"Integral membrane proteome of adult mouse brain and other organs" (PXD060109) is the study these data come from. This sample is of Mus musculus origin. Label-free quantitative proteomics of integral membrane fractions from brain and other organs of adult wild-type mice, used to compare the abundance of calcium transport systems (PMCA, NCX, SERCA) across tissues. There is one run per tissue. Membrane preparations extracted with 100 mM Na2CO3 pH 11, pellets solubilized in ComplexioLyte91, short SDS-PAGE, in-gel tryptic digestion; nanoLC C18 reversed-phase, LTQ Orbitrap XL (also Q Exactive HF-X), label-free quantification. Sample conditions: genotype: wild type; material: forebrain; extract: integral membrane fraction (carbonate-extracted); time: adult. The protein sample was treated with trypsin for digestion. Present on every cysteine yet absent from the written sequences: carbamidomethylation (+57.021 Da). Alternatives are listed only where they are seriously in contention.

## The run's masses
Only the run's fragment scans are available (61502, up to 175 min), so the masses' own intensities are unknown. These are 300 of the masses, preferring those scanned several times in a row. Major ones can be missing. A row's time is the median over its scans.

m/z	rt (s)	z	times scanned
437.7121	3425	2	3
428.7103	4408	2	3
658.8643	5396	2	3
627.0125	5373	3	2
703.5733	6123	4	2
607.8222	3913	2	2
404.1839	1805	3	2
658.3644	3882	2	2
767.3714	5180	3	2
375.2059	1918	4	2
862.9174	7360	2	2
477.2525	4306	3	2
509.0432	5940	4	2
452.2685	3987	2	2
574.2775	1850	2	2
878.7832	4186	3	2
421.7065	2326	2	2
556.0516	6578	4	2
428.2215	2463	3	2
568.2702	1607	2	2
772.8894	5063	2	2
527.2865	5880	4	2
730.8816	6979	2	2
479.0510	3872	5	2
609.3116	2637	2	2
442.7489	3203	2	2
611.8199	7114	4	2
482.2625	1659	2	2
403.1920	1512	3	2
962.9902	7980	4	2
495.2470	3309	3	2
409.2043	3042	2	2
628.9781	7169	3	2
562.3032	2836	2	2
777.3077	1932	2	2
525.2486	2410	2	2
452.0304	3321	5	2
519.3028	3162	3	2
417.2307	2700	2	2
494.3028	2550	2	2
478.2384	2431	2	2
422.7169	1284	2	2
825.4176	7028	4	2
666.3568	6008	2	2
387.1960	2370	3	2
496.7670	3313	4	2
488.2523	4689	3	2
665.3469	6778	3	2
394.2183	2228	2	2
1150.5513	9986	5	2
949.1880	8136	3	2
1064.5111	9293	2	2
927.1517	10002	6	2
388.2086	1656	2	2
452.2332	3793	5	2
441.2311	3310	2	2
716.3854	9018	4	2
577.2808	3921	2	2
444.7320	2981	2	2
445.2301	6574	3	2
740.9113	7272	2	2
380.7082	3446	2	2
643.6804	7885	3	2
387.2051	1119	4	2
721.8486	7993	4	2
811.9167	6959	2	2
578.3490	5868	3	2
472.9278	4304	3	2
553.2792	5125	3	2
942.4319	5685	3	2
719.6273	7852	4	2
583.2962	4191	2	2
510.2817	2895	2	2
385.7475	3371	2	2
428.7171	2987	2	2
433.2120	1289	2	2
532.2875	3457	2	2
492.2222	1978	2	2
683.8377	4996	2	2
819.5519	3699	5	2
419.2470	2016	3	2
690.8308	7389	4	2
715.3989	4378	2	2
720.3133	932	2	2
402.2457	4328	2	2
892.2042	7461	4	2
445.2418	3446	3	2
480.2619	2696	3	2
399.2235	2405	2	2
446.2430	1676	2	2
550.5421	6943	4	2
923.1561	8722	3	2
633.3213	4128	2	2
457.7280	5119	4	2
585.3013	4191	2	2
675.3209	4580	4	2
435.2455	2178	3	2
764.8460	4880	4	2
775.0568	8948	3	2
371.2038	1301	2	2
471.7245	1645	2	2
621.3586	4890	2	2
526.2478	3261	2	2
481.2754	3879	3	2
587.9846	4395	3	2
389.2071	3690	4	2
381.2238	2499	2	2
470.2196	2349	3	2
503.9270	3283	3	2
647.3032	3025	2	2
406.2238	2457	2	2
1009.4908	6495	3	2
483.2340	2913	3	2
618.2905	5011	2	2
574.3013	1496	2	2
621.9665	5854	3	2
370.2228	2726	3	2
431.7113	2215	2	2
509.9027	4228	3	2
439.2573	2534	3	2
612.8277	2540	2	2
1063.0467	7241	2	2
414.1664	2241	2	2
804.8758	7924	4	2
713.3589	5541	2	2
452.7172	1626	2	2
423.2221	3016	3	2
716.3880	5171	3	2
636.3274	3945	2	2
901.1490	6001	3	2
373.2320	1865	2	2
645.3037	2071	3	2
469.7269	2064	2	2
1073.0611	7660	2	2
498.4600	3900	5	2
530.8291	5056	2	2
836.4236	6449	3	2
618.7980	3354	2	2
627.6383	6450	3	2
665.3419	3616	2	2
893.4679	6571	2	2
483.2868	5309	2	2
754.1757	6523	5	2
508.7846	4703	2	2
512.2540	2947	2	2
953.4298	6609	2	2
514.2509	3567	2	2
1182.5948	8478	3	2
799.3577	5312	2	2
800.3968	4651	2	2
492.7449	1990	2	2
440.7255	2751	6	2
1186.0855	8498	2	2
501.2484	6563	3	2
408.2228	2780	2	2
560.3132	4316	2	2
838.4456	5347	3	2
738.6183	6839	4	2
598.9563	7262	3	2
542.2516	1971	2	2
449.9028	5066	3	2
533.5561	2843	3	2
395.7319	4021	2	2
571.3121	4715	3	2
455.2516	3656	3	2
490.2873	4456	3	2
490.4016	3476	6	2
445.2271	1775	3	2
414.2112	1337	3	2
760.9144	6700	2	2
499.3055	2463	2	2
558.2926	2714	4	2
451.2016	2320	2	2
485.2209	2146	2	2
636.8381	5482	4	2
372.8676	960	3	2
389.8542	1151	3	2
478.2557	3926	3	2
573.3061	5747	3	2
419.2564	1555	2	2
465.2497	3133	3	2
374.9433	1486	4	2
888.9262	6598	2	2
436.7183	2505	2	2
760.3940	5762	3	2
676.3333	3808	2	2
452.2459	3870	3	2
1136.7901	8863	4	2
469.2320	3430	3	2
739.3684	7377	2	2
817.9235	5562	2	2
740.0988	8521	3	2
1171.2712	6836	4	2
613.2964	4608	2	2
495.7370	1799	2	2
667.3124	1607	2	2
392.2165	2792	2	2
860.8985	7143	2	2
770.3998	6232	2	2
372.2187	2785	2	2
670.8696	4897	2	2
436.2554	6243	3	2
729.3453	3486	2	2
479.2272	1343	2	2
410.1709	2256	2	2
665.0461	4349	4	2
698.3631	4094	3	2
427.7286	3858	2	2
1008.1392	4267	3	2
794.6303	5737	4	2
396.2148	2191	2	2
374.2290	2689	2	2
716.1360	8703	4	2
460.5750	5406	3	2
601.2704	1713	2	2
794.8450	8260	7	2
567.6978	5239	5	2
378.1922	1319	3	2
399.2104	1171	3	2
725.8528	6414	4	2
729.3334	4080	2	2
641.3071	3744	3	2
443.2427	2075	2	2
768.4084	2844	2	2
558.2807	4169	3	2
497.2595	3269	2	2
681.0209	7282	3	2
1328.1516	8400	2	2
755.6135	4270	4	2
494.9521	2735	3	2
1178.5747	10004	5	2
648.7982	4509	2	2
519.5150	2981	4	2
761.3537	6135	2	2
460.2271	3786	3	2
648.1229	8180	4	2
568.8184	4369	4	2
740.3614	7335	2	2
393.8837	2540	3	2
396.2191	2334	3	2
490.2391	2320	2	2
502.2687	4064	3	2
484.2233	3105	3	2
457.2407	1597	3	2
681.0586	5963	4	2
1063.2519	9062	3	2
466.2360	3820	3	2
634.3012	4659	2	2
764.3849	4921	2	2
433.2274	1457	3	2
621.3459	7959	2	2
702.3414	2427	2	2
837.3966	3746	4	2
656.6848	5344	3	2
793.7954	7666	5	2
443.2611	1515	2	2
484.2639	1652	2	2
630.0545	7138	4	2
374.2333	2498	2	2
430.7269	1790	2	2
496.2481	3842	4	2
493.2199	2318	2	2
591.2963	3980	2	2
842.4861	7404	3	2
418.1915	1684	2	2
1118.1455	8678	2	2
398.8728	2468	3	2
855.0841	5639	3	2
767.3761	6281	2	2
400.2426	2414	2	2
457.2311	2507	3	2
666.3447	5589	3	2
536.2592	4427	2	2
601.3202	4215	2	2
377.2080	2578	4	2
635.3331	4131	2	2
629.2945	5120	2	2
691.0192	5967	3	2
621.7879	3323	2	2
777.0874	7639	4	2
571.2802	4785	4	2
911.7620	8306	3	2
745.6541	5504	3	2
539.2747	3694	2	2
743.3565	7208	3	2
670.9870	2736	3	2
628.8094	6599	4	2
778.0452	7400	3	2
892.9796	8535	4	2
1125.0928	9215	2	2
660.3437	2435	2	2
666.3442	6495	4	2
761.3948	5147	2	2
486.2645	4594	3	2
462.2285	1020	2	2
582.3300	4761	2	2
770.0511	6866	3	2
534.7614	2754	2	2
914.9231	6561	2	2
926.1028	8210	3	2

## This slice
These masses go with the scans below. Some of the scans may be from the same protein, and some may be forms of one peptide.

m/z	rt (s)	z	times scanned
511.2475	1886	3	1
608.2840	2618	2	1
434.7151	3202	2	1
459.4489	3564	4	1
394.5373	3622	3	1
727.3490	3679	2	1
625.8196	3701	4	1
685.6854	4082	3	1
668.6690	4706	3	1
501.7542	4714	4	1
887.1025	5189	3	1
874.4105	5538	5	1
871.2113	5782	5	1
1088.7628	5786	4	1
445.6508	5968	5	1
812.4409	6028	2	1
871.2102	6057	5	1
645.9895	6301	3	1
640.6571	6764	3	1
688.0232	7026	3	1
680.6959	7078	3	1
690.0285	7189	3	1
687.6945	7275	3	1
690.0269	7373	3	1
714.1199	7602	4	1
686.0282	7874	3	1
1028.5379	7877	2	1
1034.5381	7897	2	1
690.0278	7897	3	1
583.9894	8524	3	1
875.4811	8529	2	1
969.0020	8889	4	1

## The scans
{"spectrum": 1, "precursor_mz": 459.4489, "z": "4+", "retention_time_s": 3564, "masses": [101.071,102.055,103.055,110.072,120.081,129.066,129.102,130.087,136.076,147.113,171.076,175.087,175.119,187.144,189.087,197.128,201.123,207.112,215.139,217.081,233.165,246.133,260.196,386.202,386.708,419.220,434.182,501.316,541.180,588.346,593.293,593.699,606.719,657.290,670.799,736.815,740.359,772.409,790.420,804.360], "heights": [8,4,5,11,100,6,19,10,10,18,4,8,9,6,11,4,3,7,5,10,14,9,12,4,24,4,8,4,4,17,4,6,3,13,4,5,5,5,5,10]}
Candidate peptides:
1. FSEMCHSSHDDLEIK (possible)
Source protein: Protein EFR3 homolog B (Efr3b, Q6ZQ18), if the peptide is right
What each peak is: 102.055 (imm(E)) | 110.072 (imm(H)) | 120.081 (imm(F)) | 129.102 (y1-H2O) | 130.087 (y1-NH3) | 147.113 (y1) | 207.112 (a2) | 260.196 (y2) | 670.799 (y11++)

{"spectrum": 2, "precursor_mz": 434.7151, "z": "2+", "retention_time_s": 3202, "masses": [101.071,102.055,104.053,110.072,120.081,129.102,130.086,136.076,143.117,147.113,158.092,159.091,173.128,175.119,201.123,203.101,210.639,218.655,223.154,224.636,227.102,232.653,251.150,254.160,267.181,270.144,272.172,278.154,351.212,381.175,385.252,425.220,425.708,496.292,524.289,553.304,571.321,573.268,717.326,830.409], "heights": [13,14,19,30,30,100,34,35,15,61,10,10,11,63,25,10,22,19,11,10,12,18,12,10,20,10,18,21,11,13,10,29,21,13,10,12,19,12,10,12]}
Candidate peptides:
1. QDTVFMK (probable)
Source protein: Protein EFR3 homolog B (Efr3b, Q6ZQ18)
What each peak is: 101.071 (a1) | 104.053 (imm(M)) | 120.081 (imm(F)) | 129.102 (y1-H2O) | 130.086 (y1-NH3) | 147.113 (y1) | 278.154 (y2) | 425.220 (y3) | 425.708 (parent-H2O++) | 524.289 (y4) | 573.268 (b5-H2O)

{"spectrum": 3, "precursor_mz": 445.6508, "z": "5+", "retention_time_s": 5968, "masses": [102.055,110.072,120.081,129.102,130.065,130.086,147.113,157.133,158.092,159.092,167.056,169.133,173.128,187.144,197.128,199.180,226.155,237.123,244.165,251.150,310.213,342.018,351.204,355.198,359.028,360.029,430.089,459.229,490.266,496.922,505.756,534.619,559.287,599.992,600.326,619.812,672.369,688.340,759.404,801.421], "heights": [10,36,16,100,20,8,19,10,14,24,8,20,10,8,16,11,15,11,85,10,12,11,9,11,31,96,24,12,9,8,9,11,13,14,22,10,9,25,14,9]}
Candidate peptides:
1. NAIKPVLIHLDNHSLWEPK (confident)
Source protein: Protein EFR3 homolog B (Efr3b, Q6ZQ18)
What each peak is: 102.055 (imm(E)) | 110.072 (imm(H)) | 129.102 (y1-H2O) | 130.086 (y1-NH3) | 147.113 (y1) | 158.092 (a2) | 159.092 (imm(W)) | 169.133 (PV-CO internal) | 197.128 (PV internal) | 226.155 (y2-H2O) | 244.165 (y2) | 251.150 (IH internal) | 310.213 (PVL internal) | 355.198 (y3-H2O) | 459.229 (y11+++) | 496.922 (y12+++) | 505.756 (y8++) | 534.619 (y13+++) | 559.287 (y4) | 599.992 (y15+++) | 600.326 (y15+++ isotope) | 619.812 (y10++) | 672.369 (y5) | 688.340 (y11++) | 759.404 (y6) | 801.421 (y13++)

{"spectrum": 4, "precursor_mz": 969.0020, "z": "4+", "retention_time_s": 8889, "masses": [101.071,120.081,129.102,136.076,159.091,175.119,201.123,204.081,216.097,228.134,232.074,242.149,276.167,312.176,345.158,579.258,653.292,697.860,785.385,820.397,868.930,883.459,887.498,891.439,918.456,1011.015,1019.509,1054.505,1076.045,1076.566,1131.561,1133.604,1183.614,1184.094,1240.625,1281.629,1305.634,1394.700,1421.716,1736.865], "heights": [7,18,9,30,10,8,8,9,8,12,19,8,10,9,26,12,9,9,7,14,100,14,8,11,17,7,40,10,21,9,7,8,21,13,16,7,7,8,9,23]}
Candidate peptides:
1. CALYALGAAYLNLISQLTTVPAFCQHIHEVIETR (confident)
Source protein: Protein EFR3 homolog B (Efr3b, Q6ZQ18)
What each peak is: 101.071 (imm(Q)) | 120.081 (imm(F)) | 136.076 (imm(Y)) | 175.119 (y1) | 201.123 (IS internal) | 204.081 (a2) | 216.097 (SQ internal) | 228.134 (LN internal) | 232.074 (b2) | 242.149 (QL internal) | 276.167 (y2) | 345.158 (b3) | 579.258 (b5) | 820.397 (b8) | 868.930 (y14++) | 883.459 (y7) | 891.439 (b9) | 918.456 (y15++) | 1019.509 (y17++) | 1054.505 (b10) | 1076.045 (y18++) | 1131.561 (y19-NH3++) | 1133.604 (y9) | 1183.614 (y20++) | 1281.629 (b12) | 1394.700 (b13) | 1421.716 (y11) | 1736.865 (y14)

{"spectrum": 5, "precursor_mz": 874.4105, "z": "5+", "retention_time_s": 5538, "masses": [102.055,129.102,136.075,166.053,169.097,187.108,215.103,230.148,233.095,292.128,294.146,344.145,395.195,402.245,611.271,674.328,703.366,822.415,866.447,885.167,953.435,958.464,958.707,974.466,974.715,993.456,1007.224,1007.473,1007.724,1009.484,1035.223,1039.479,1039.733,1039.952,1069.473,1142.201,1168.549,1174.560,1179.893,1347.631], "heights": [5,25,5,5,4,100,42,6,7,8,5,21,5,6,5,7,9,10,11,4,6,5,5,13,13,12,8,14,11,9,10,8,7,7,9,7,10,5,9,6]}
Candidate peptides:
1. DVEMGNSVIEENEM(ox)KKPYQLIAQDNEPEKPVADSETKM(ox) (possible)
2. DVEM(ox)GNSVIEENEMKKPYQLIAQDNEPEKPVADSETKM(ox) (unlikely)
Same sequence; the site is what is uncertain.
Source protein: Excitatory amino acid transporter 1 (Slc1a3, P56564), if the peptide is right
What each peak is (best match): 102.055 (imm(E)) | 136.075 (imm(Y)) | 166.053 (y1) | 187.108 (a2) | 215.103 (b2) | 230.148 (y2-CH4SO) | 292.128 (YQ internal) | 294.146 (y2) | 344.145 (b3) | 395.195 (y3) | 611.271 (y5) | 674.328 (y12++) | 993.456 (y9) | 1009.484 (y18++) | 1347.631 (y12)

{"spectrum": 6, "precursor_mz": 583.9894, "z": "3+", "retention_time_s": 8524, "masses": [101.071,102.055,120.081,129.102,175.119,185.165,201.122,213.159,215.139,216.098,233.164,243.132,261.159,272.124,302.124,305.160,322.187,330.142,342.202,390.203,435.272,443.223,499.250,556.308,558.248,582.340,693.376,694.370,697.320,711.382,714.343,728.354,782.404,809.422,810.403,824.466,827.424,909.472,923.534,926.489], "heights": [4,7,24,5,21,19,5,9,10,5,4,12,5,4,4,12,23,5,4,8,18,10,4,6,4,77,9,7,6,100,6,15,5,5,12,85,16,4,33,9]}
Candidate peptides:
1. LSQNLDGVVIEFLFR (confident)
Source protein: Protein EFR3 homolog B (Efr3b, Q6ZQ18)
What each peak is: 101.071 (imm(Q)) | 102.055 (imm(E)) | 120.081 (imm(F)) | 175.119 (y1) | 185.165 (VI-CO internal) | 201.122 (b2) | 213.159 (VI internal) | 215.139 (IE-CO internal) | 216.098 (SQ internal) | 233.164 (FL-CO internal) | 243.132 (IE internal) | 261.159 (FL internal) | 272.124 (DGV internal) | 305.160 (y2-NH3) | 322.187 (y2) | 330.142 (SQN internal) | 342.202 (VIE internal) | 390.203 (IEF internal) | 435.272 (y3) | 443.223 (b4) | 556.308 (b5) | 582.340 (y4) | 693.376 (y5-H2O) | 711.382 (y5) | 728.354 (b7) | 809.422 (b8-H2O) | 810.403 (b8-NH3) | 824.466 (y6) | 827.424 (b8) | 909.472 (b9-NH3) | 923.534 (y7) | 926.489 (b9)

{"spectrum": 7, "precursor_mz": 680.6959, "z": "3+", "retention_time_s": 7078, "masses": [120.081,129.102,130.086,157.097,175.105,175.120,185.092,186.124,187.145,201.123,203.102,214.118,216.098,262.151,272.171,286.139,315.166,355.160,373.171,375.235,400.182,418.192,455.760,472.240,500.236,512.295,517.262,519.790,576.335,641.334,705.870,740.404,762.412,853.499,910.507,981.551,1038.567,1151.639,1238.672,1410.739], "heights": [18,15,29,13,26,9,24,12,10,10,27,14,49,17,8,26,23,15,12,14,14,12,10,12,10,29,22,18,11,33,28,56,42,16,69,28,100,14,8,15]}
Candidate peptides:
1. TTTNVLGDSLGAGIVEHLSR (confident)
Source protein: Excitatory amino acid transporter 1 (Slc1a3, P56564)
What each peak is: 175.105 (a2) | 175.120 (y1) | 185.092 (b2-H2O) | 186.124 (NV-CO internal) | 201.123 (SL internal) | 203.102 (b2) | 214.118 (NV internal) | 216.098 (TN internal) | 262.151 (y2) | 286.139 (b3-H2O) | 315.166 (TNV internal) | 373.171 (LGDS internal) | 375.235 (y3) | 400.182 (b4-H2O) | 418.192 (b4) | 455.760 (y8++) | 500.236 (b5-NH3) | 512.295 (y4) | 517.262 (b5) | 519.790 (y10++) | 576.335 (y11++) | 641.334 (y5) | 705.870 (y14++) | 740.404 (y6) | 762.412 (y15++) | 853.499 (y7) | 910.507 (y8) | 981.551 (y9) | 1038.567 (y10) | 1151.639 (y11) | 1238.672 (y12) | 1410.739 (y14)

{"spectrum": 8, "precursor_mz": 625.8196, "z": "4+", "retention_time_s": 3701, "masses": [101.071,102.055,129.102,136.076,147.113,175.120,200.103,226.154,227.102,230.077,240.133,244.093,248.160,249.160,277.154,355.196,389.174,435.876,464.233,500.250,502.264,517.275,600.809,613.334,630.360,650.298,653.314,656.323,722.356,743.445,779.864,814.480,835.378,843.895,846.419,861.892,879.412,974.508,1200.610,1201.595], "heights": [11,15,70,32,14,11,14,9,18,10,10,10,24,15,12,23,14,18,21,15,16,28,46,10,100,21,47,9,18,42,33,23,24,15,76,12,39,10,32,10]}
Candidate peptides:
1. KPYQLIAQDNEPEKPVADSETK (confident)
Source protein: Excitatory amino acid transporter 1 (Slc1a3, P56564)
What each peak is: 101.071 (imm(Q)) | 102.055 (imm(E)) | 129.102 (y1-H2O) | 136.076 (imm(Y)) | 147.113 (y1) | 200.103 (AQ internal) | 226.154 (b2) | 227.102 (EP internal) | 230.077 (DN internal) | 244.093 (QD internal) | 248.160 (y2) | 355.196 (PEK internal) | 464.233 (y4) | 500.250 (b4-NH3) | 502.264 (PYQL internal) | 517.275 (b4) | 600.809 (y11++) | 613.334 (b5-NH3) | 630.360 (b5) | 650.298 (y6) | 656.323 (y12-H2O++) | 722.356 (y13++) | 743.445 (b6) | 779.864 (y14++) | 814.480 (b7) | 835.378 (y15-NH3++) | 843.895 (y15++) | 846.419 (y8) | 879.412 (y16++) | 974.508 (y9) | 1200.610 (y11)

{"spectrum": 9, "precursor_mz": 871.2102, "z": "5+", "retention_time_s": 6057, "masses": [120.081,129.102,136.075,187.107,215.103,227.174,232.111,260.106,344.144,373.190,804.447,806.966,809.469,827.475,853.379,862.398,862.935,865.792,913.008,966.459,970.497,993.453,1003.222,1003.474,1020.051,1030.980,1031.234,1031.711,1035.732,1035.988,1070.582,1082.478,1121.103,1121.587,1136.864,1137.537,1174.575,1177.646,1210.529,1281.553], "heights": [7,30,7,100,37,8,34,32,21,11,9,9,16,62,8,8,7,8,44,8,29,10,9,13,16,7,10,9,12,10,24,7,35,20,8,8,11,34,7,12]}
Candidate peptides:
1. DVEMGNSVIEENEMKKPYQLIAQDNEPEKPVADSETKM(ox) (possible)
2. DVEMGNSVIEENEM(ox)KKPYQLIAQDNEPEKPVADSETKM (unlikely)
3. DVEM(ox)GNSVIEENEMKKPYQLIAQDNEPEKPVADSETKM (unlikely)
Same sequence; the site is what is uncertain.
Source protein: Excitatory amino acid transporter 1 (Slc1a3, P56564), if the peptide is right
What each peak is (best match): 136.075 (imm(Y)) | 187.107 (a2) | 215.103 (b2) | 344.144 (b3) | 853.379 (b15++) | 993.453 (y9)

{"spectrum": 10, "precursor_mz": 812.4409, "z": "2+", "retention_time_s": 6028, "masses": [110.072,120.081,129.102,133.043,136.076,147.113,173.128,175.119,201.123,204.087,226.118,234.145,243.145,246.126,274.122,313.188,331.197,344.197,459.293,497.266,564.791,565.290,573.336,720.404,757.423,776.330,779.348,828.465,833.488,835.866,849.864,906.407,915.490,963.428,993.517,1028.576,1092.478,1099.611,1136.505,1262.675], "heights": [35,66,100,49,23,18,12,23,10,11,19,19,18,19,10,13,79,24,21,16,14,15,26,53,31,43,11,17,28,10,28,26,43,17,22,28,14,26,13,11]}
Candidate peptides:
1. LTFYALSAPEKLDR (confident)
Source protein: Protein EFR3 homolog B (Efr3b, Q6ZQ18)
What each peak is: 120.081 (imm(F)) | 136.076 (imm(Y)) | 175.119 (y1) | 344.197 (b3-H2O) | 757.423 (y6) | 828.465 (y7) | 915.490 (y8) | 1028.576 (y9) | 1099.611 (y10) | 1262.675 (y11)

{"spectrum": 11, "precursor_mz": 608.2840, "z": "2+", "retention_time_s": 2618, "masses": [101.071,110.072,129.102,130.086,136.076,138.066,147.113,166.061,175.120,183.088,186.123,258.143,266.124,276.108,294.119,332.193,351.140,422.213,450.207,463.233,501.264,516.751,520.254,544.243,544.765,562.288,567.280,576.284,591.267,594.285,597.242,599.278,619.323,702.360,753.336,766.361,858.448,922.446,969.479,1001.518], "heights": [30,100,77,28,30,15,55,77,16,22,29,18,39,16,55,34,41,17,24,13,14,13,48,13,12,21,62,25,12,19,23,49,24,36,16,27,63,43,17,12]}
Candidate peptides: unknown

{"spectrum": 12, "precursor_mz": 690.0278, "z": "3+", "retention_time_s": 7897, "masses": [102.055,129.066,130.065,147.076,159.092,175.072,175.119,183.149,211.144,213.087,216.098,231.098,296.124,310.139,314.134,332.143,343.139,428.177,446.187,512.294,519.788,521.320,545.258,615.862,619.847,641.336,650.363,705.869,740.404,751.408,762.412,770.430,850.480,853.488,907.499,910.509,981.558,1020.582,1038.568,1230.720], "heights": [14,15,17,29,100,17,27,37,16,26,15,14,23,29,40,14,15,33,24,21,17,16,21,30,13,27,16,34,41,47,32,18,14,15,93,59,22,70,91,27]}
Compared with scan 7, the neutral mass is about 28.00 Da heavier. Shared peaks include that scan's y5, y6, y7, y8, y10, y10++, y14++ and y15++. Shifted by that mass: scan 7's b2 to 231.098, b4 to 446.187, b5 to 545.258.
Candidate peptides:
1. (fo)-TTTNVLGDSLGAGIVEHLSR (probable)
Source protein: Excitatory amino acid transporter 1 (Slc1a3, P56564)
What each peak is: 102.055 (a1) | 129.066 (GA internal) | 175.119 (y1) | 213.087 (b2-H2O) | 216.098 (TN internal) | 231.098 (b2) | 314.134 (b3-H2O) | 332.143 (b3) | 428.177 (b4-H2O) | 446.187 (b4) | 512.294 (y4) | 519.788 (y10++) | 545.258 (b5) | 619.847 (y12++) | 641.336 (y5) | 705.869 (y14++) | 740.404 (y6) | 762.412 (y15++) | 853.488 (y7) | 910.509 (y8) | 1038.568 (y10)

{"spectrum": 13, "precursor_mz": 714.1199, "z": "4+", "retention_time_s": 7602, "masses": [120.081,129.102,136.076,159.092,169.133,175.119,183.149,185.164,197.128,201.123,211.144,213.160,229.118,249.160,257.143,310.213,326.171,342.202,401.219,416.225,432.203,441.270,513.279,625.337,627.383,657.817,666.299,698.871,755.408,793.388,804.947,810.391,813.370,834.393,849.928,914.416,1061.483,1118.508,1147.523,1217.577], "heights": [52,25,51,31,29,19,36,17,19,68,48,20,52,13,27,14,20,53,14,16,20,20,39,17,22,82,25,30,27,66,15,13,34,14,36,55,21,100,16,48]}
Candidate peptides:
1. DALDKQYYFTVLFGHDGQKPLELR (probable)
Source protein: Ras-specific guanine nucleotide-releasing factor 2 (Rasgrf2, P70392)
What each peak is: 120.081 (imm(F)) | 136.076 (imm(Y)) | 175.119 (y1) | 625.337 (y11++) | 627.383 (y5) | 698.871 (y12++) | 755.408 (y13++) | 804.947 (y14++) | 834.393 (b7)
Further peaks fit a co-eluting peptide: LPVGFTFSFPCR (2+), giving 211.144 (b2) | 310.213 (b3) | 432.203 (y3) | 666.299 (y5) | 813.370 (y6) | 914.416 (y7) | 1061.483 (y8) | 1118.508 (y9) | 1217.577 (y10)

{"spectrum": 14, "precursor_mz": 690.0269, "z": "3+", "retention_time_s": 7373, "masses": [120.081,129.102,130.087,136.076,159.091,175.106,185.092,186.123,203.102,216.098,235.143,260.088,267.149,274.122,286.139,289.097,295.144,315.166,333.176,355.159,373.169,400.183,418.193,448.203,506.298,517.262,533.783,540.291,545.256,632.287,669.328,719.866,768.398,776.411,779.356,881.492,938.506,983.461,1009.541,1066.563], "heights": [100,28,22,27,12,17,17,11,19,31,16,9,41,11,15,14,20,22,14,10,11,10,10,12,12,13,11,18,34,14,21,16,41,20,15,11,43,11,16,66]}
Against scan 7, this peptide measures about 27.99 Da heavier. Recurring here: that scan's b2, b4 and b5. Moved by the same mass: that scan's y4 to 540.291, y5 to 669.328, y6 to 768.398, y7 to 881.492, y8 to 938.506.
Candidate peptides:
1. TTTNVLGDSLGAGIVEHLS(fo)R (probable)
Source protein: Excitatory amino acid transporter 1 (Slc1a3, P56564)
What each peak is: 175.106 (a2) | 185.092 (b2-H2O) | 203.102 (b2) | 216.098 (TN internal) | 260.088 (GDS internal) | 286.139 (b3-H2O) | 315.166 (TNV internal) | 373.169 (LGDS internal) | 400.183 (b4-H2O) | 418.193 (b4) | 517.262 (b5) | 533.783 (y10++) | 540.291 (y4) | 669.328 (y5) | 719.866 (y14++) | 768.398 (y6) | 776.411 (y15++) | 881.492 (y7) | 938.506 (y8) | 1009.541 (y9) | 1066.563 (y10)

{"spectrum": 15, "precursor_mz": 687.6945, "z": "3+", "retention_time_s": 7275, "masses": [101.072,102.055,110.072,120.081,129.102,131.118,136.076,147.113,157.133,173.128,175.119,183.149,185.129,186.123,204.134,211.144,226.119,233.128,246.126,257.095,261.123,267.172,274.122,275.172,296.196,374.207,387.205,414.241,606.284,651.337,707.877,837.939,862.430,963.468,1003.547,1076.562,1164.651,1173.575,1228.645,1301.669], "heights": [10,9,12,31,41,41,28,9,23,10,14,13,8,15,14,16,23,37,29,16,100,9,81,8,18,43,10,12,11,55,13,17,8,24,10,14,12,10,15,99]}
Candidate peptides:
1. LCLPYIPQLTDEDRLSK (confident)
Source protein: Protein EFR3 homolog B (Efr3b, Q6ZQ18)
What each peak is: 101.072 (imm(Q)) | 102.055 (imm(E)) | 129.102 (y1-H2O) | 136.076 (imm(Y)) | 147.113 (y1) | 183.149 (LP-CO internal) | 211.144 (LP internal) | 226.119 (PQ internal) | 233.128 (PY-CO internal) | 246.126 (a2) | 261.123 (PY internal) | 274.122 (b2) | 374.207 (y6++) | 387.205 (b3) | 651.337 (y11++) | 707.877 (y12++) | 837.939 (y14++) | 862.430 (y7) | 963.468 (y8) | 1076.562 (y9) | 1301.669 (y11)

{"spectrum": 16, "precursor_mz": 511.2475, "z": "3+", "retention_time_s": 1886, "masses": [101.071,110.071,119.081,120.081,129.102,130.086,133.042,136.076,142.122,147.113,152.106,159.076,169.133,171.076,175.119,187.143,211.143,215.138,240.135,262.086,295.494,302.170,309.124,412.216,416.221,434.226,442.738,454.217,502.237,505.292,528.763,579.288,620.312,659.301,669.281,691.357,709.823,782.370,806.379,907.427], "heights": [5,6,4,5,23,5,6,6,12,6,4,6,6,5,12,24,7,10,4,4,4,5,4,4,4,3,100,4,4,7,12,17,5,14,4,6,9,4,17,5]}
Candidate peptides:
1. LTCTGDPGASRPGSR (confident)
Source protein: non-specific serine/threonine protein kinase (Lmtk3, A0A3B2WCD2)
What each peak is: 133.042 (imm(C(cam))) | 159.076 (TG internal) | 175.119 (y1) | 187.143 (a2) | 215.138 (b2) | 262.086 (TC internal) | 416.221 (y4) | 434.226 (y9-NH3++) | 442.738 (y9++) | 528.763 (y11++) | 579.288 (y12++) | 659.301 (y13++) | 709.823 (y14++)

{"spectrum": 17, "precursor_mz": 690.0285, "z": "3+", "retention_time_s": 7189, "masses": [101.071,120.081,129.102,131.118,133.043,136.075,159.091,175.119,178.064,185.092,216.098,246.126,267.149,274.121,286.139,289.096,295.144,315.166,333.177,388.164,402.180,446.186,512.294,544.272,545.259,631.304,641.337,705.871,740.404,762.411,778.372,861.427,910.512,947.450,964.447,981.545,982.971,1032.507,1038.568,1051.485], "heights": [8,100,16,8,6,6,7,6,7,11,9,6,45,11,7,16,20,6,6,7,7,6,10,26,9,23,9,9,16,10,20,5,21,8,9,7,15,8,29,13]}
Candidate peptides:
1. (fo)-TTTNVLGDSLGAGIVEHLSR (possible)
2. TTT(fo)NVLGDSLGAGIVEHLSR (unlikely)
Same sequence; the site is what is uncertain.
Source protein: Excitatory amino acid transporter 1 (Slc1a3, P56564), if the peptide is right
What each peak is (best match): 175.119 (y1) | 286.139 (LGD internal) | 315.166 (TNV internal) | 446.186 (b4) | 512.294 (y4) | 545.259 (b5) | 641.337 (y5) | 705.871 (y14++) | 740.404 (y6) | 762.411 (y15++) | 910.512 (y8) | 981.545 (y9) | 1038.568 (y10)

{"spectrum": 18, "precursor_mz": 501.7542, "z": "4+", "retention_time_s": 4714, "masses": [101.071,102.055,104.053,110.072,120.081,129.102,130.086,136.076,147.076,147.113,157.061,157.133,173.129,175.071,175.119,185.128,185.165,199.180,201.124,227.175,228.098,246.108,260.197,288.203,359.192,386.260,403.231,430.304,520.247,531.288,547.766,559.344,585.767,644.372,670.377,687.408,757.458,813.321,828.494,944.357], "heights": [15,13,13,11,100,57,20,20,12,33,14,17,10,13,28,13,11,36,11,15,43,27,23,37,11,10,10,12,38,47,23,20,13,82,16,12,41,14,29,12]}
Candidate peptides:
1. IIKEHEECMFQEAVIK (confident)
Source protein: Protein EFR3 homolog B (Efr3b, Q6ZQ18)
What each peak is: 101.071 (imm(Q)) | 102.055 (imm(E)) | 104.053 (imm(M)) | 110.072 (imm(H)) | 120.081 (imm(F)) | 129.102 (y1-H2O) | 130.086 (y1-NH3) | 147.113 (y1) | 199.180 (a2) | 227.175 (b2) | 260.197 (y2) | 430.304 (y4) | 520.247 (b8++) | 559.344 (y5) | 585.767 (b9++) | 670.377 (y6-NH3) | 687.408 (y6)

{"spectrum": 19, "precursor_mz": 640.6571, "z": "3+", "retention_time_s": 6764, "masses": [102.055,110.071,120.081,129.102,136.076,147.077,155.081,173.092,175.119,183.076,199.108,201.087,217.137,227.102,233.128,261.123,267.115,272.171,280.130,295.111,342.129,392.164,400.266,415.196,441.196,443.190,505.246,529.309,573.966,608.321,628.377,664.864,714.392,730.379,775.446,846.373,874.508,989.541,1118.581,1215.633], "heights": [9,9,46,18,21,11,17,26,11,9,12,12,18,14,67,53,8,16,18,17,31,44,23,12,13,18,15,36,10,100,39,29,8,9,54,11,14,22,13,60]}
Candidate peptides:
1. EAPYMLPEDVFVEKPR (confident)
Source protein: Protein EFR3 homolog B (Efr3b, Q6ZQ18)
What each peak is: 102.055 (a1) | 120.081 (imm(F)) | 136.076 (imm(Y)) | 173.092 (a2) | 175.119 (y1) | 183.076 (b2-H2O) | 199.108 (PE-CO internal) | 201.087 (b2) | 227.102 (PE internal) | 233.128 (PY-CO internal) | 261.123 (PY internal) | 267.115 (YM-CO internal) | 272.171 (y2) | 280.130 (b3-H2O) | 295.111 (YM internal) | 342.129 (PED internal) | 392.164 (PYM internal) | 400.266 (y3) | 441.196 (PEDV internal) | 443.190 (b4-H2O) | 505.246 (PYML internal) | 529.309 (y4) | 573.966 (y14+++) | 608.321 (y10++) | 628.377 (y5) | 664.864 (y11++) | 730.379 (y12++) | 775.446 (y6) | 874.508 (y7) | 989.541 (y8) | 1118.581 (y9) | 1215.633 (y10)

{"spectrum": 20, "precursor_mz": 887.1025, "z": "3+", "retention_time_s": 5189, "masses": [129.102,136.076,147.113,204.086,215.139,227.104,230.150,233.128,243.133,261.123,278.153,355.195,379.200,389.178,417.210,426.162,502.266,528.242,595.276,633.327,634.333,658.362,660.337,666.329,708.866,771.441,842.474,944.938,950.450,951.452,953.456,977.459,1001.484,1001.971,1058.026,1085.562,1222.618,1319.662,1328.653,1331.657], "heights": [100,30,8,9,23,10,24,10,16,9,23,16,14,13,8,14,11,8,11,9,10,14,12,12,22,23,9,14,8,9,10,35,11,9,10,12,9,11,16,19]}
Candidate peptides: not identified

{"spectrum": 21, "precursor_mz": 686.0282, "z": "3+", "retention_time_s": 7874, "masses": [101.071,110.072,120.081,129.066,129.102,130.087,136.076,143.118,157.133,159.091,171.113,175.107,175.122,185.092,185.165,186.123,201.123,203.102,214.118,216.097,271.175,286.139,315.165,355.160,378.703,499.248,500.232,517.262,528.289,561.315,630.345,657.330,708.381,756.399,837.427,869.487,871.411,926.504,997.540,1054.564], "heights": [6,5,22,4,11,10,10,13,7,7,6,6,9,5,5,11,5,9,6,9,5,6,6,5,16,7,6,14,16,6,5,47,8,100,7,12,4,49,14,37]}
Relative to scan 7, this peptide measures about 16.00 Da heavier. The peaks in common include that scan's b2, b5 and y1. Shifted by that mass: scan 7's y4 to 528.289, y5 to 657.330, y6 to 756.399, y7 to 869.487, y8 to 926.504.
Candidate peptides:
1. TTTNVLGDSLGAGIVEH(ox)LSR (likely)
Source protein: Excitatory amino acid transporter 1 (Slc1a3, P56564), if the peptide is right
What each peak is: 101.071 (GA-CO internal) | 110.072 (imm(H)) | 129.066 (GA internal) | 143.118 (LG-CO internal) | 171.113 (LG internal) | 175.107 (a2) | 175.122 (y1) | 185.092 (b2-H2O) | 186.123 (NV-CO internal) | 201.123 (SL internal) | 203.102 (b2) | 214.118 (NV internal) | 216.097 (TN internal) | 286.139 (b3-H2O) | 315.165 (TNV internal) | 378.703 (y6++) | 499.248 (b5-H2O) | 500.232 (b5-NH3) | 517.262 (b5) | 528.289 (y4) | 630.345 (b6) | 657.330 (y5) | 756.399 (y6) | 869.487 (y7) | 871.411 (b9-H2O) | 926.504 (y8) | 997.540 (y9) | 1054.564 (y10)

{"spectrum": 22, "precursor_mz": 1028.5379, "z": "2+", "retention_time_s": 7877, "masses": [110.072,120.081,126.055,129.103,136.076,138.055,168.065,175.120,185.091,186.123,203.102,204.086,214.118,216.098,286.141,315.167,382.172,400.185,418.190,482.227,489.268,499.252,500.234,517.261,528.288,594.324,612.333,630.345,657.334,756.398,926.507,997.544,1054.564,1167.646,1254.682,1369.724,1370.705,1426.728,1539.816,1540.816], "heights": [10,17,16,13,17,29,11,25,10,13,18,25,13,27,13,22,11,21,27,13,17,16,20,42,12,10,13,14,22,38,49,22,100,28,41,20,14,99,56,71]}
Relative to scan 7, this peptide measures about 16.00 Da heavier. Recurring here: that scan's b2, b4, b5 and y1. Moved by the same mass: that scan's y4 to 528.288, y5 to 657.334, y6 to 756.398, y8 to 926.507, y9 to 997.544.
Candidate peptides:
1. TTTNVLGDSLGAGIVEH(ox)LSR (likely)
Source protein: Excitatory amino acid transporter 1 (Slc1a3, P56564), if the peptide is right
What each peak is: 110.072 (imm(H)) | 175.120 (y1) | 185.091 (b2-H2O) | 186.123 (NV-CO internal) | 203.102 (b2) | 214.118 (NV internal) | 216.098 (TN internal) | 286.141 (b3-H2O) | 315.167 (TNV internal) | 382.172 (VEH(ox) internal) | 400.185 (b4-H2O) | 418.190 (b4) | 489.268 (a5) | 499.252 (b5-H2O) | 500.234 (b5-NH3) | 517.261 (b5) | 528.288 (y4) | 612.333 (b6-H2O) | 630.345 (b6) | 657.334 (y5) | 756.398 (y6) | 926.507 (y8) | 997.544 (y9) | 1054.564 (y10) | 1167.646 (y11) | 1254.682 (y12) | 1369.724 (y13) | 1426.728 (y14) | 1539.816 (y15) | 1540.816 (y15 isotope)

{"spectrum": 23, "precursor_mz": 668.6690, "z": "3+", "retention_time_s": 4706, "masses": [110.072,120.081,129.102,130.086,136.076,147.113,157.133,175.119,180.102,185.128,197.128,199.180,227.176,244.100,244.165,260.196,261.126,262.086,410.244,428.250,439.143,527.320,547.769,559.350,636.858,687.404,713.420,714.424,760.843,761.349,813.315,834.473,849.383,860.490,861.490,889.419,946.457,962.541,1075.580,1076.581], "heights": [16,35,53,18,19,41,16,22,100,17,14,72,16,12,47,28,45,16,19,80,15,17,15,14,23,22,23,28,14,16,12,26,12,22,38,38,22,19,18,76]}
Same neutral mass as scan 18, in a different charge state and at about the same time. Shared peaks include that scan's b2, y1, y2, y5 and y6.
Candidate peptides:
1. IIKEHEECMFQEAVIK (probable)
Source protein: Protein EFR3 homolog B (Efr3b, Q6ZQ18)
What each peak is: 110.072 (imm(H)) | 120.081 (imm(F)) | 129.102 (y1-H2O) | 130.086 (y1-NH3) | 147.113 (y1) | 199.180 (a2) | 227.176 (b2) | 260.196 (y2) | 559.350 (y5) | 687.404 (y6) | 760.843 (y12++) | 761.349 (y12++ isotope) | 834.473 (y7) | 889.419 (y14++)
Further peaks fit a co-eluting peptide: IM(ox)NTFSVVPSPK (2+), giving 244.165 (y2) | 261.126 (b2) | 428.250 (y4) | 527.320 (y5) | 713.420 (y7) | 860.490 (y8) | 1075.580 (y10)

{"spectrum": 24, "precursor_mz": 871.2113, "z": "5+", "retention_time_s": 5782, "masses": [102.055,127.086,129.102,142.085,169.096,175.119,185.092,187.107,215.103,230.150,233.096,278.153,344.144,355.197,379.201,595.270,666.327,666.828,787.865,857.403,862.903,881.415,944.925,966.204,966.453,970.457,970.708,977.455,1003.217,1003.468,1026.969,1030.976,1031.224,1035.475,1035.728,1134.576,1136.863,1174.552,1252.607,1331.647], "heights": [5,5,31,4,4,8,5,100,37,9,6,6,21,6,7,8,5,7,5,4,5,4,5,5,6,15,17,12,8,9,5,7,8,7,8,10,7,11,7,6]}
Candidate peptides:
1. DVEMGNSVIEENEM(ox)KKPYQLIAQDNEPEKPVADSETKM (unlikely)
2. DVEM(ox)GNSVIEENEMKKPYQLIAQDNEPEKPVADSETKM (unlikely)
Same sequence; the site is what is uncertain.
Source protein: Excitatory amino acid transporter 1 (Slc1a3, P56564), if the peptide is right
What each peak is (best match): 102.055 (imm(E)) | 187.107 (a2) | 215.103 (b2) | 230.150 (TK internal) | 278.153 (y2) | 344.144 (b3) | 355.197 (PEK internal) | 379.201 (y3) | 595.270 (y5) | 666.327 (y12++) | 666.828 (y12++ isotope) | 787.865 (y14++) | 944.925 (y17++) | 977.455 (y9) | 1331.647 (y12)

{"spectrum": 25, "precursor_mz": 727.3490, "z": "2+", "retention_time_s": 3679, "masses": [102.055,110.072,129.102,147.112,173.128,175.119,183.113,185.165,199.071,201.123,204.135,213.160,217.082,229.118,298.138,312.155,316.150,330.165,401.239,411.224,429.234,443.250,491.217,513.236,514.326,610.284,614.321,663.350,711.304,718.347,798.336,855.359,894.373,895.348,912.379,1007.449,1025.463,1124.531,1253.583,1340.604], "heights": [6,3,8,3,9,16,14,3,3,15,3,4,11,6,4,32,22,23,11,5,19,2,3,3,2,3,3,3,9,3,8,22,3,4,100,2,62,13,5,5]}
Candidate peptides:
1. ISEVLGGSGYNSDR (confident)
Source protein: Protein EFR3 homolog B (Efr3b, Q6ZQ18)
What each peak is: 102.055 (imm(E)) | 173.128 (a2) | 175.119 (y1) | 183.113 (b2-H2O) | 185.165 (VL-CO internal) | 199.071 (SE-H2O internal) | 201.123 (b2) | 213.160 (VL internal) | 217.082 (SE internal) | 229.118 (EV internal) | 298.138 (SEV-H2O internal) | 312.155 (b3-H2O) | 316.150 (SEV internal) | 330.165 (b3) | 401.239 (a4) | 411.224 (b4-H2O) | 429.234 (b4) | 491.217 (y4) | 513.236 (y10++) | 711.304 (y6) | 718.347 (parent-H2O++) | 798.336 (y7) | 855.359 (y8) | 894.373 (y9-H2O) | 895.348 (y9-NH3) | 912.379 (y9) | 1007.449 (y10-H2O) | 1025.463 (y10) | 1124.531 (y11) | 1253.583 (y12) | 1340.604 (y13)

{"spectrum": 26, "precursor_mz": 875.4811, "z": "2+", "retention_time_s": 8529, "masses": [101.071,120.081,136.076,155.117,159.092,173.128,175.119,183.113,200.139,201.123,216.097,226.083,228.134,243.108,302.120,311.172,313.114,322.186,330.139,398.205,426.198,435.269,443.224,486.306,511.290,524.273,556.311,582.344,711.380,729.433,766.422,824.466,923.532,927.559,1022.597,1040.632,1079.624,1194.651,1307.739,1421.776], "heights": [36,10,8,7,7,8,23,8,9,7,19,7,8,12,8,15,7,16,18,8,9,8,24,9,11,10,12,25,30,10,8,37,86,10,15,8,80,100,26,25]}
The same neutral mass as scan 6, in a different charge state and at about the same time. Recurring here: scan 6's b5, y1, y2, y3, y4, y5, y6 and y7.
Candidate peptides:
1. LSQNLDGVVIEFLFR (confident)
Source protein: Protein EFR3 homolog B (Efr3b, Q6ZQ18)
What each peak is: 101.071 (imm(Q)) | 120.081 (imm(F)) | 173.128 (a2) | 175.119 (y1) | 183.113 (b2-H2O) | 200.139 (NL-CO internal) | 201.123 (b2) | 216.097 (SQ internal) | 228.134 (NL internal) | 243.108 (QN internal) | 311.172 (b3-H2O) | 322.186 (y2) | 330.139 (SQN internal) | 426.198 (b4-NH3) | 435.269 (y3) | 443.224 (b4) | 556.311 (b5) | 582.344 (y4) | 711.380 (y5) | 766.422 (y13-H2O++) | 824.466 (y6) | 923.532 (y7) | 1022.597 (y8) | 1079.624 (y9) | 1194.651 (y10) | 1307.739 (y11) | 1421.776 (y12)

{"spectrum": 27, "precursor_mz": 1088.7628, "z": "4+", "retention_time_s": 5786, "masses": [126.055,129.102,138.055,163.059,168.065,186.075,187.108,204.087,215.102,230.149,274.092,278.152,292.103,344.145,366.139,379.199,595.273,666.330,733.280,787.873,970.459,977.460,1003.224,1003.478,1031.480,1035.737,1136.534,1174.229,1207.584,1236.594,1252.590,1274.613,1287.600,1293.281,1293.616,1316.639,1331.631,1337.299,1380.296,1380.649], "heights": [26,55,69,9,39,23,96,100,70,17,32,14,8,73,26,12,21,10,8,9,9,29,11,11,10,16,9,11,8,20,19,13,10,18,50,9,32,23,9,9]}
Candidate peptides:
1. DVEMGNSVIEENEM(ox)KKPYQLIAQDNEPEKPVADSETKM (probable)
2. DVEM(ox)GNSVIEENEMKKPYQLIAQDNEPEKPVADSETKM (unlikely)
Same sequence; the site is what is uncertain.
Source protein: Excitatory amino acid transporter 1 (Slc1a3, P56564)
What each peak is (best match): 187.108 (a2) | 215.102 (b2) | 230.149 (TK internal) | 278.152 (y2) | 344.145 (b3) | 379.199 (y3) | 595.273 (y5) | 666.330 (y12++) | 733.280 (b7) | 787.873 (y14++) | 977.460 (y9) | 1136.534 (y29+++) | 1174.229 (y30+++) | 1293.281 (y34+++) | 1293.616 (y34+++ isotope) | 1380.649 (b24-H2O++)

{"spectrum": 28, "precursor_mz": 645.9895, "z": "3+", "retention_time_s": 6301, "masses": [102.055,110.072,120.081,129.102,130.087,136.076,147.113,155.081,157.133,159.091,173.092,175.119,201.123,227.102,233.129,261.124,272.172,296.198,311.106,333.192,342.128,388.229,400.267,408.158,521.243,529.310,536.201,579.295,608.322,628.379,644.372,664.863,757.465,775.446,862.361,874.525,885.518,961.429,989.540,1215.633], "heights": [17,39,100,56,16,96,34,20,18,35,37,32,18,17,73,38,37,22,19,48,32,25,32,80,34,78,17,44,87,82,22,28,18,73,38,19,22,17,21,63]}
Against scan 19, this peptide measures about 16.00 Da heavier. Shared peaks include scan 19's y3, y4, y5, y6, y8, y10, y10++ and y11++. Shifted by that mass, divided by the ion's charge: scan 19's y14+++ to 579.295.
Candidate peptides:
1. EAPYM(ox)LPEDVFVEKPR (confident)
Source protein: Protein EFR3 homolog B (Efr3b, Q6ZQ18)
What each peak is: 102.055 (a1) | 120.081 (imm(F)) | 136.076 (imm(Y)) | 173.092 (a2) | 175.119 (y1) | 227.102 (PE internal) | 233.129 (PY-CO internal) | 261.124 (PY internal) | 272.172 (y2) | 311.106 (YM(ox) internal) | 342.128 (PED internal) | 388.229 (y6++) | 400.267 (y3) | 408.158 (PYM(ox) internal) | 521.243 (PYM(ox)L internal) | 529.310 (y4) | 579.295 (y14+++) | 608.322 (y10++) | 628.379 (y5) | 664.863 (y11++) | 775.446 (y6) | 989.540 (y8) | 1215.633 (y10)

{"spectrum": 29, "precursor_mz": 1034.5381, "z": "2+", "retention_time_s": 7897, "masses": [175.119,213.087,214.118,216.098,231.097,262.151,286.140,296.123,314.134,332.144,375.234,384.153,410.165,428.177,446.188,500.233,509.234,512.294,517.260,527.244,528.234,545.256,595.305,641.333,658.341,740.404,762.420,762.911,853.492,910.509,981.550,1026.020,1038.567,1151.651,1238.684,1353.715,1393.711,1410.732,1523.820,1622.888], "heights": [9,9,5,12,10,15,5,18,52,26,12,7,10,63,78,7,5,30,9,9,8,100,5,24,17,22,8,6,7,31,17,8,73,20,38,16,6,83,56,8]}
Same neutral mass as scan 12, in a different charge state and at about the same time. The peaks in common include that scan's y1, y4, y5, y6, y7, y8, y10 and y15++.
Candidate peptides:
1. (fo)-TTTNVLGDSLGAGIVEHLSR (probable)
Source protein: Excitatory amino acid transporter 1 (Slc1a3, P56564)
What each peak is: 175.119 (y1) | 213.087 (b2-H2O) | 214.118 (NV internal) | 216.098 (TN internal) | 231.097 (b2) | 262.151 (y2) | 286.140 (LGD internal) | 314.134 (b3-H2O) | 332.144 (b3) | 375.234 (y3) | 428.177 (b4-H2O) | 446.188 (b4) | 512.294 (y4) | 517.260 (a5) | 527.244 (b5-H2O) | 528.234 (b5-NH3) | 545.256 (b5) | 641.333 (y5) | 658.341 (b6) | 740.404 (y6) | 762.420 (y15++) | 853.492 (y7) | 910.509 (y8) | 981.550 (y9) | 1026.020 (parent-NH3++) | 1038.567 (y10) | 1151.651 (y11) | 1238.684 (y12) | 1353.715 (y13) | 1393.711 (y14-NH3) | 1410.732 (y14) | 1523.820 (y15) | 1622.888 (y16)

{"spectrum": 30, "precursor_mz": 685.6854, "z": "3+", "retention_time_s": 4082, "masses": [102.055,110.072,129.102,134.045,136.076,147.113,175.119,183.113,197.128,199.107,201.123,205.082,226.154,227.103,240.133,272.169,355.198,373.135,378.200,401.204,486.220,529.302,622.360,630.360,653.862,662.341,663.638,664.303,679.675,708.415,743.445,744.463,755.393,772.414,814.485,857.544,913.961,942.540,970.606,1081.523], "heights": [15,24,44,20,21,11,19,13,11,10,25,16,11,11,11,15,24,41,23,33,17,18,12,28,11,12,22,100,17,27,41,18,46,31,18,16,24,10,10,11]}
Relative to scan 8, this peptide measures about 445.21 Da lighter. Shared peaks include that scan's b2, b5, b6 and b7. Moved by the same mass, divided by the ion's charge: scan 8's y6 to 205.082 (y2 here), y8 to 401.204 (y4 here), y9 to 529.302 (y5 here), y11 to 755.393 (y7 here), y11++ to 378.200 (y7++ here).
Candidate peptides:
1. KPYQLIAQDNEPEKPVAD (confident)
Source protein: Excitatory amino acid transporter 1 (Slc1a3, P56564)
What each peak is: 102.055 (imm(E)) | 134.045 (y1) | 136.076 (imm(Y)) | 205.082 (y2) | 226.154 (b2) | 355.198 (PEK internal) | 378.200 (y7++) | 401.204 (y4) | 529.302 (y5) | 630.360 (b5) | 679.675 (parent-H2O+++) | 743.445 (b6) | 755.393 (y7) | 814.485 (b7) | 942.540 (b8)

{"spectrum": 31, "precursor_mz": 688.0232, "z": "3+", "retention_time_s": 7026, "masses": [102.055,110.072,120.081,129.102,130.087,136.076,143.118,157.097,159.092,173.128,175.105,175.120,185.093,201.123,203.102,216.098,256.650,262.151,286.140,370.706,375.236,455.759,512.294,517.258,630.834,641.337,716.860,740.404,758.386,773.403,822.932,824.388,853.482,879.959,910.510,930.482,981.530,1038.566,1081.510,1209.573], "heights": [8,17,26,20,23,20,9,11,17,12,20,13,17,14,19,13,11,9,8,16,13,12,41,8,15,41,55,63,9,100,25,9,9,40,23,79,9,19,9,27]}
Relative to scan 7, the neutral mass is about 21.98 Da heavier. The peaks in common include scan 7's y3, y4, y5, y6, y7, y8, y8++ and y10. Shifted by that mass, divided by the ion's charge: scan 7's y14++ to 716.860, y15++ to 773.403.
Candidate peptides:
1. TTTNVLGDSLGAGIVEHLSR with a sodium ion in place of a proton (+21.982 Da); the site is not settled (probable)
Source protein: Excitatory amino acid transporter 1 (Slc1a3, P56564)
What each peak is: 102.055 (imm(E)) | 110.072 (imm(H)) | 173.128 (SL-CO internal) | 175.105 (a2) | 175.120 (y1) | 185.093 (b2-H2O) | 201.123 (SL internal) | 203.102 (b2) | 216.098 (TN internal) | 256.650 (y4++) | 262.151 (y2) | 286.140 (b3-H2O) | 370.706 (y6++) | 375.236 (y3) | 455.759 (y8++) | 512.294 (y4) | 517.258 (b5) | 641.337 (y5) | 716.860 (y14++) | 740.404 (y6) | 773.403 (y15++) | 822.932 (y16++) | 853.482 (y7) | 879.959 (y17++) | 910.510 (y8) | 930.482 (y18++) | 1038.566 (y10) | 1081.510 (b11) | 1209.573 (b13)

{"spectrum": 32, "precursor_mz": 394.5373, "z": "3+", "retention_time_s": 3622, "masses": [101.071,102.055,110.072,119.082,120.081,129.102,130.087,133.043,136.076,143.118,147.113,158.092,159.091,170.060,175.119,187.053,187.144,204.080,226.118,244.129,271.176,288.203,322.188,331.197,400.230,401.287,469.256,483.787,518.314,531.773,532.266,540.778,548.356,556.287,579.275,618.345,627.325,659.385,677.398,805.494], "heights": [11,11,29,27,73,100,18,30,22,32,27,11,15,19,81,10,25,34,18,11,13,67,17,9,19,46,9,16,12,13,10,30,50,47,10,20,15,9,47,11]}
Candidate peptides:
1. TCDKEFIIR (confident)
Source protein: Ras-specific guanine nucleotide-releasing factor 2 (Rasgrf2, P70392)
What each peak is: 102.055 (imm(E)) | 120.081 (imm(F)) | 133.043 (imm(C(cam))) | 158.092 (y1-NH3) | 175.119 (y1) | 244.129 (DK internal) | 271.176 (y2-NH3) | 288.203 (y2) | 401.287 (y3) | 531.773 (y8-H2O++) | 532.266 (y8-NH3++) | 540.778 (y8++) | 548.356 (y4) | 659.385 (y5-H2O) | 677.398 (y5) | 805.494 (y6)

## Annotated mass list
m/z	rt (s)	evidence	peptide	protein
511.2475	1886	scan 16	LTCTGDPGASRPGSR	Lmtk3
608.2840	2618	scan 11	unknown	-
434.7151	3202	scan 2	QDTVFMK	Efr3b
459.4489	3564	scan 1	FSEMCHSSHDDLEIK (uncertain)	Efr3b, if the peptide is right
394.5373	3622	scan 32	TCDKEFIIR	Rasgrf2
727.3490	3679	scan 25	ISEVLGGSGYNSDR	Efr3b
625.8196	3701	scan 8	KPYQLIAQDNEPEKPVADSETK	Slc1a3
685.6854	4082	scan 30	KPYQLIAQDNEPEKPVAD	Slc1a3
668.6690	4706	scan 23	IIKEHEECMFQEAVIK	Efr3b
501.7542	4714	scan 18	IIKEHEECMFQEAVIK	Efr3b
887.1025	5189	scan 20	unknown	-
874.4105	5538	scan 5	DVEMGNSVIEENEM(ox)KKPYQLIAQDNEPEKPVADSETKM(ox) (only a guess)	Slc1a3, if the peptide is right
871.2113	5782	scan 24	DVEMGNSVIEENEM(ox)KKPYQLIAQDNEPEKPVADSETKM (only a guess)	Slc1a3, if the peptide is right
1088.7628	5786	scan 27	DVEMGNSVIEENEM(ox)KKPYQLIAQDNEPEKPVADSETKM (site uncertain)	Slc1a3
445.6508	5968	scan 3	NAIKPVLIHLDNHSLWEPK	Efr3b
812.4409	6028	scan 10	LTFYALSAPEKLDR	Efr3b
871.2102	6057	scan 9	DVEMGNSVIEENEMKKPYQLIAQDNEPEKPVADSETKM(ox) (only a guess)	Slc1a3, if the peptide is right
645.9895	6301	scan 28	EAPYM(ox)LPEDVFVEKPR	Efr3b
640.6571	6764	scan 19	EAPYMLPEDVFVEKPR	Efr3b
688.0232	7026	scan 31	TTTNVLGDSLGAGIVEHLSR, carrying a sodium ion in place of a proton (+21.982 Da) at an undetermined site	Slc1a3
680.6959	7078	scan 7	TTTNVLGDSLGAGIVEHLSR	Slc1a3
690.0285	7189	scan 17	(fo)-TTTNVLGDSLGAGIVEHLSR (only a guess)	Slc1a3, if the peptide is right
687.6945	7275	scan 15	LCLPYIPQLTDEDRLSK	Efr3b
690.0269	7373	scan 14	TTTNVLGDSLGAGIVEHLS(fo)R	Slc1a3
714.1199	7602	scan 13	DALDKQYYFTVLFGHDGQKPLELR	Rasgrf2
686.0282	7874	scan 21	TTTNVLGDSLGAGIVEH(ox)LSR (uncertain)	Slc1a3, if the peptide is right
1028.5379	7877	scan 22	TTTNVLGDSLGAGIVEH(ox)LSR (uncertain)	Slc1a3, if the peptide is right
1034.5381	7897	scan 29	(fo)-TTTNVLGDSLGAGIVEHLSR	Slc1a3
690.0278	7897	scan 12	(fo)-TTTNVLGDSLGAGIVEHLSR	Slc1a3
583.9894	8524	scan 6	LSQNLDGVVIEFLFR	Efr3b
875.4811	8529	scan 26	LSQNLDGVVIEFLFR	Efr3b
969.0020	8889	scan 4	CALYALGAAYLNLISQLTTVPAFCQHIHEVIETR	Efr3b

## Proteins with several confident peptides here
- Scans 2, 3, 4, 6, 10, 15, 18, 19, 23, 25, 26 and 28: 9 peptides of Protein EFR3 homolog B (Efr3b, Q6ZQ18). These scans cover residues 39-52, 250-268, 365-380, 513-519, 590-623, 626-656 and 660-690 of its 817 residues. Scan 1 may belong here too.
- Scans 7, 8, 12, 14, 27, 29, 30 and 31: 4 peptides of Excitatory amino acid transporter 1 (Slc1a3, P56564). These scans cover residues 480-499 and 506-543 of its 543 residues. Scans 5, 9, 17, 21, 22 and 24 may belong here too.
- Scans 13 and 32: 2 peptides of Ras-specific guanine nucleotide-releasing factor 2 (Rasgrf2, P70392). These scans cover residues 91-114 and 855-863 of its 1189 residues.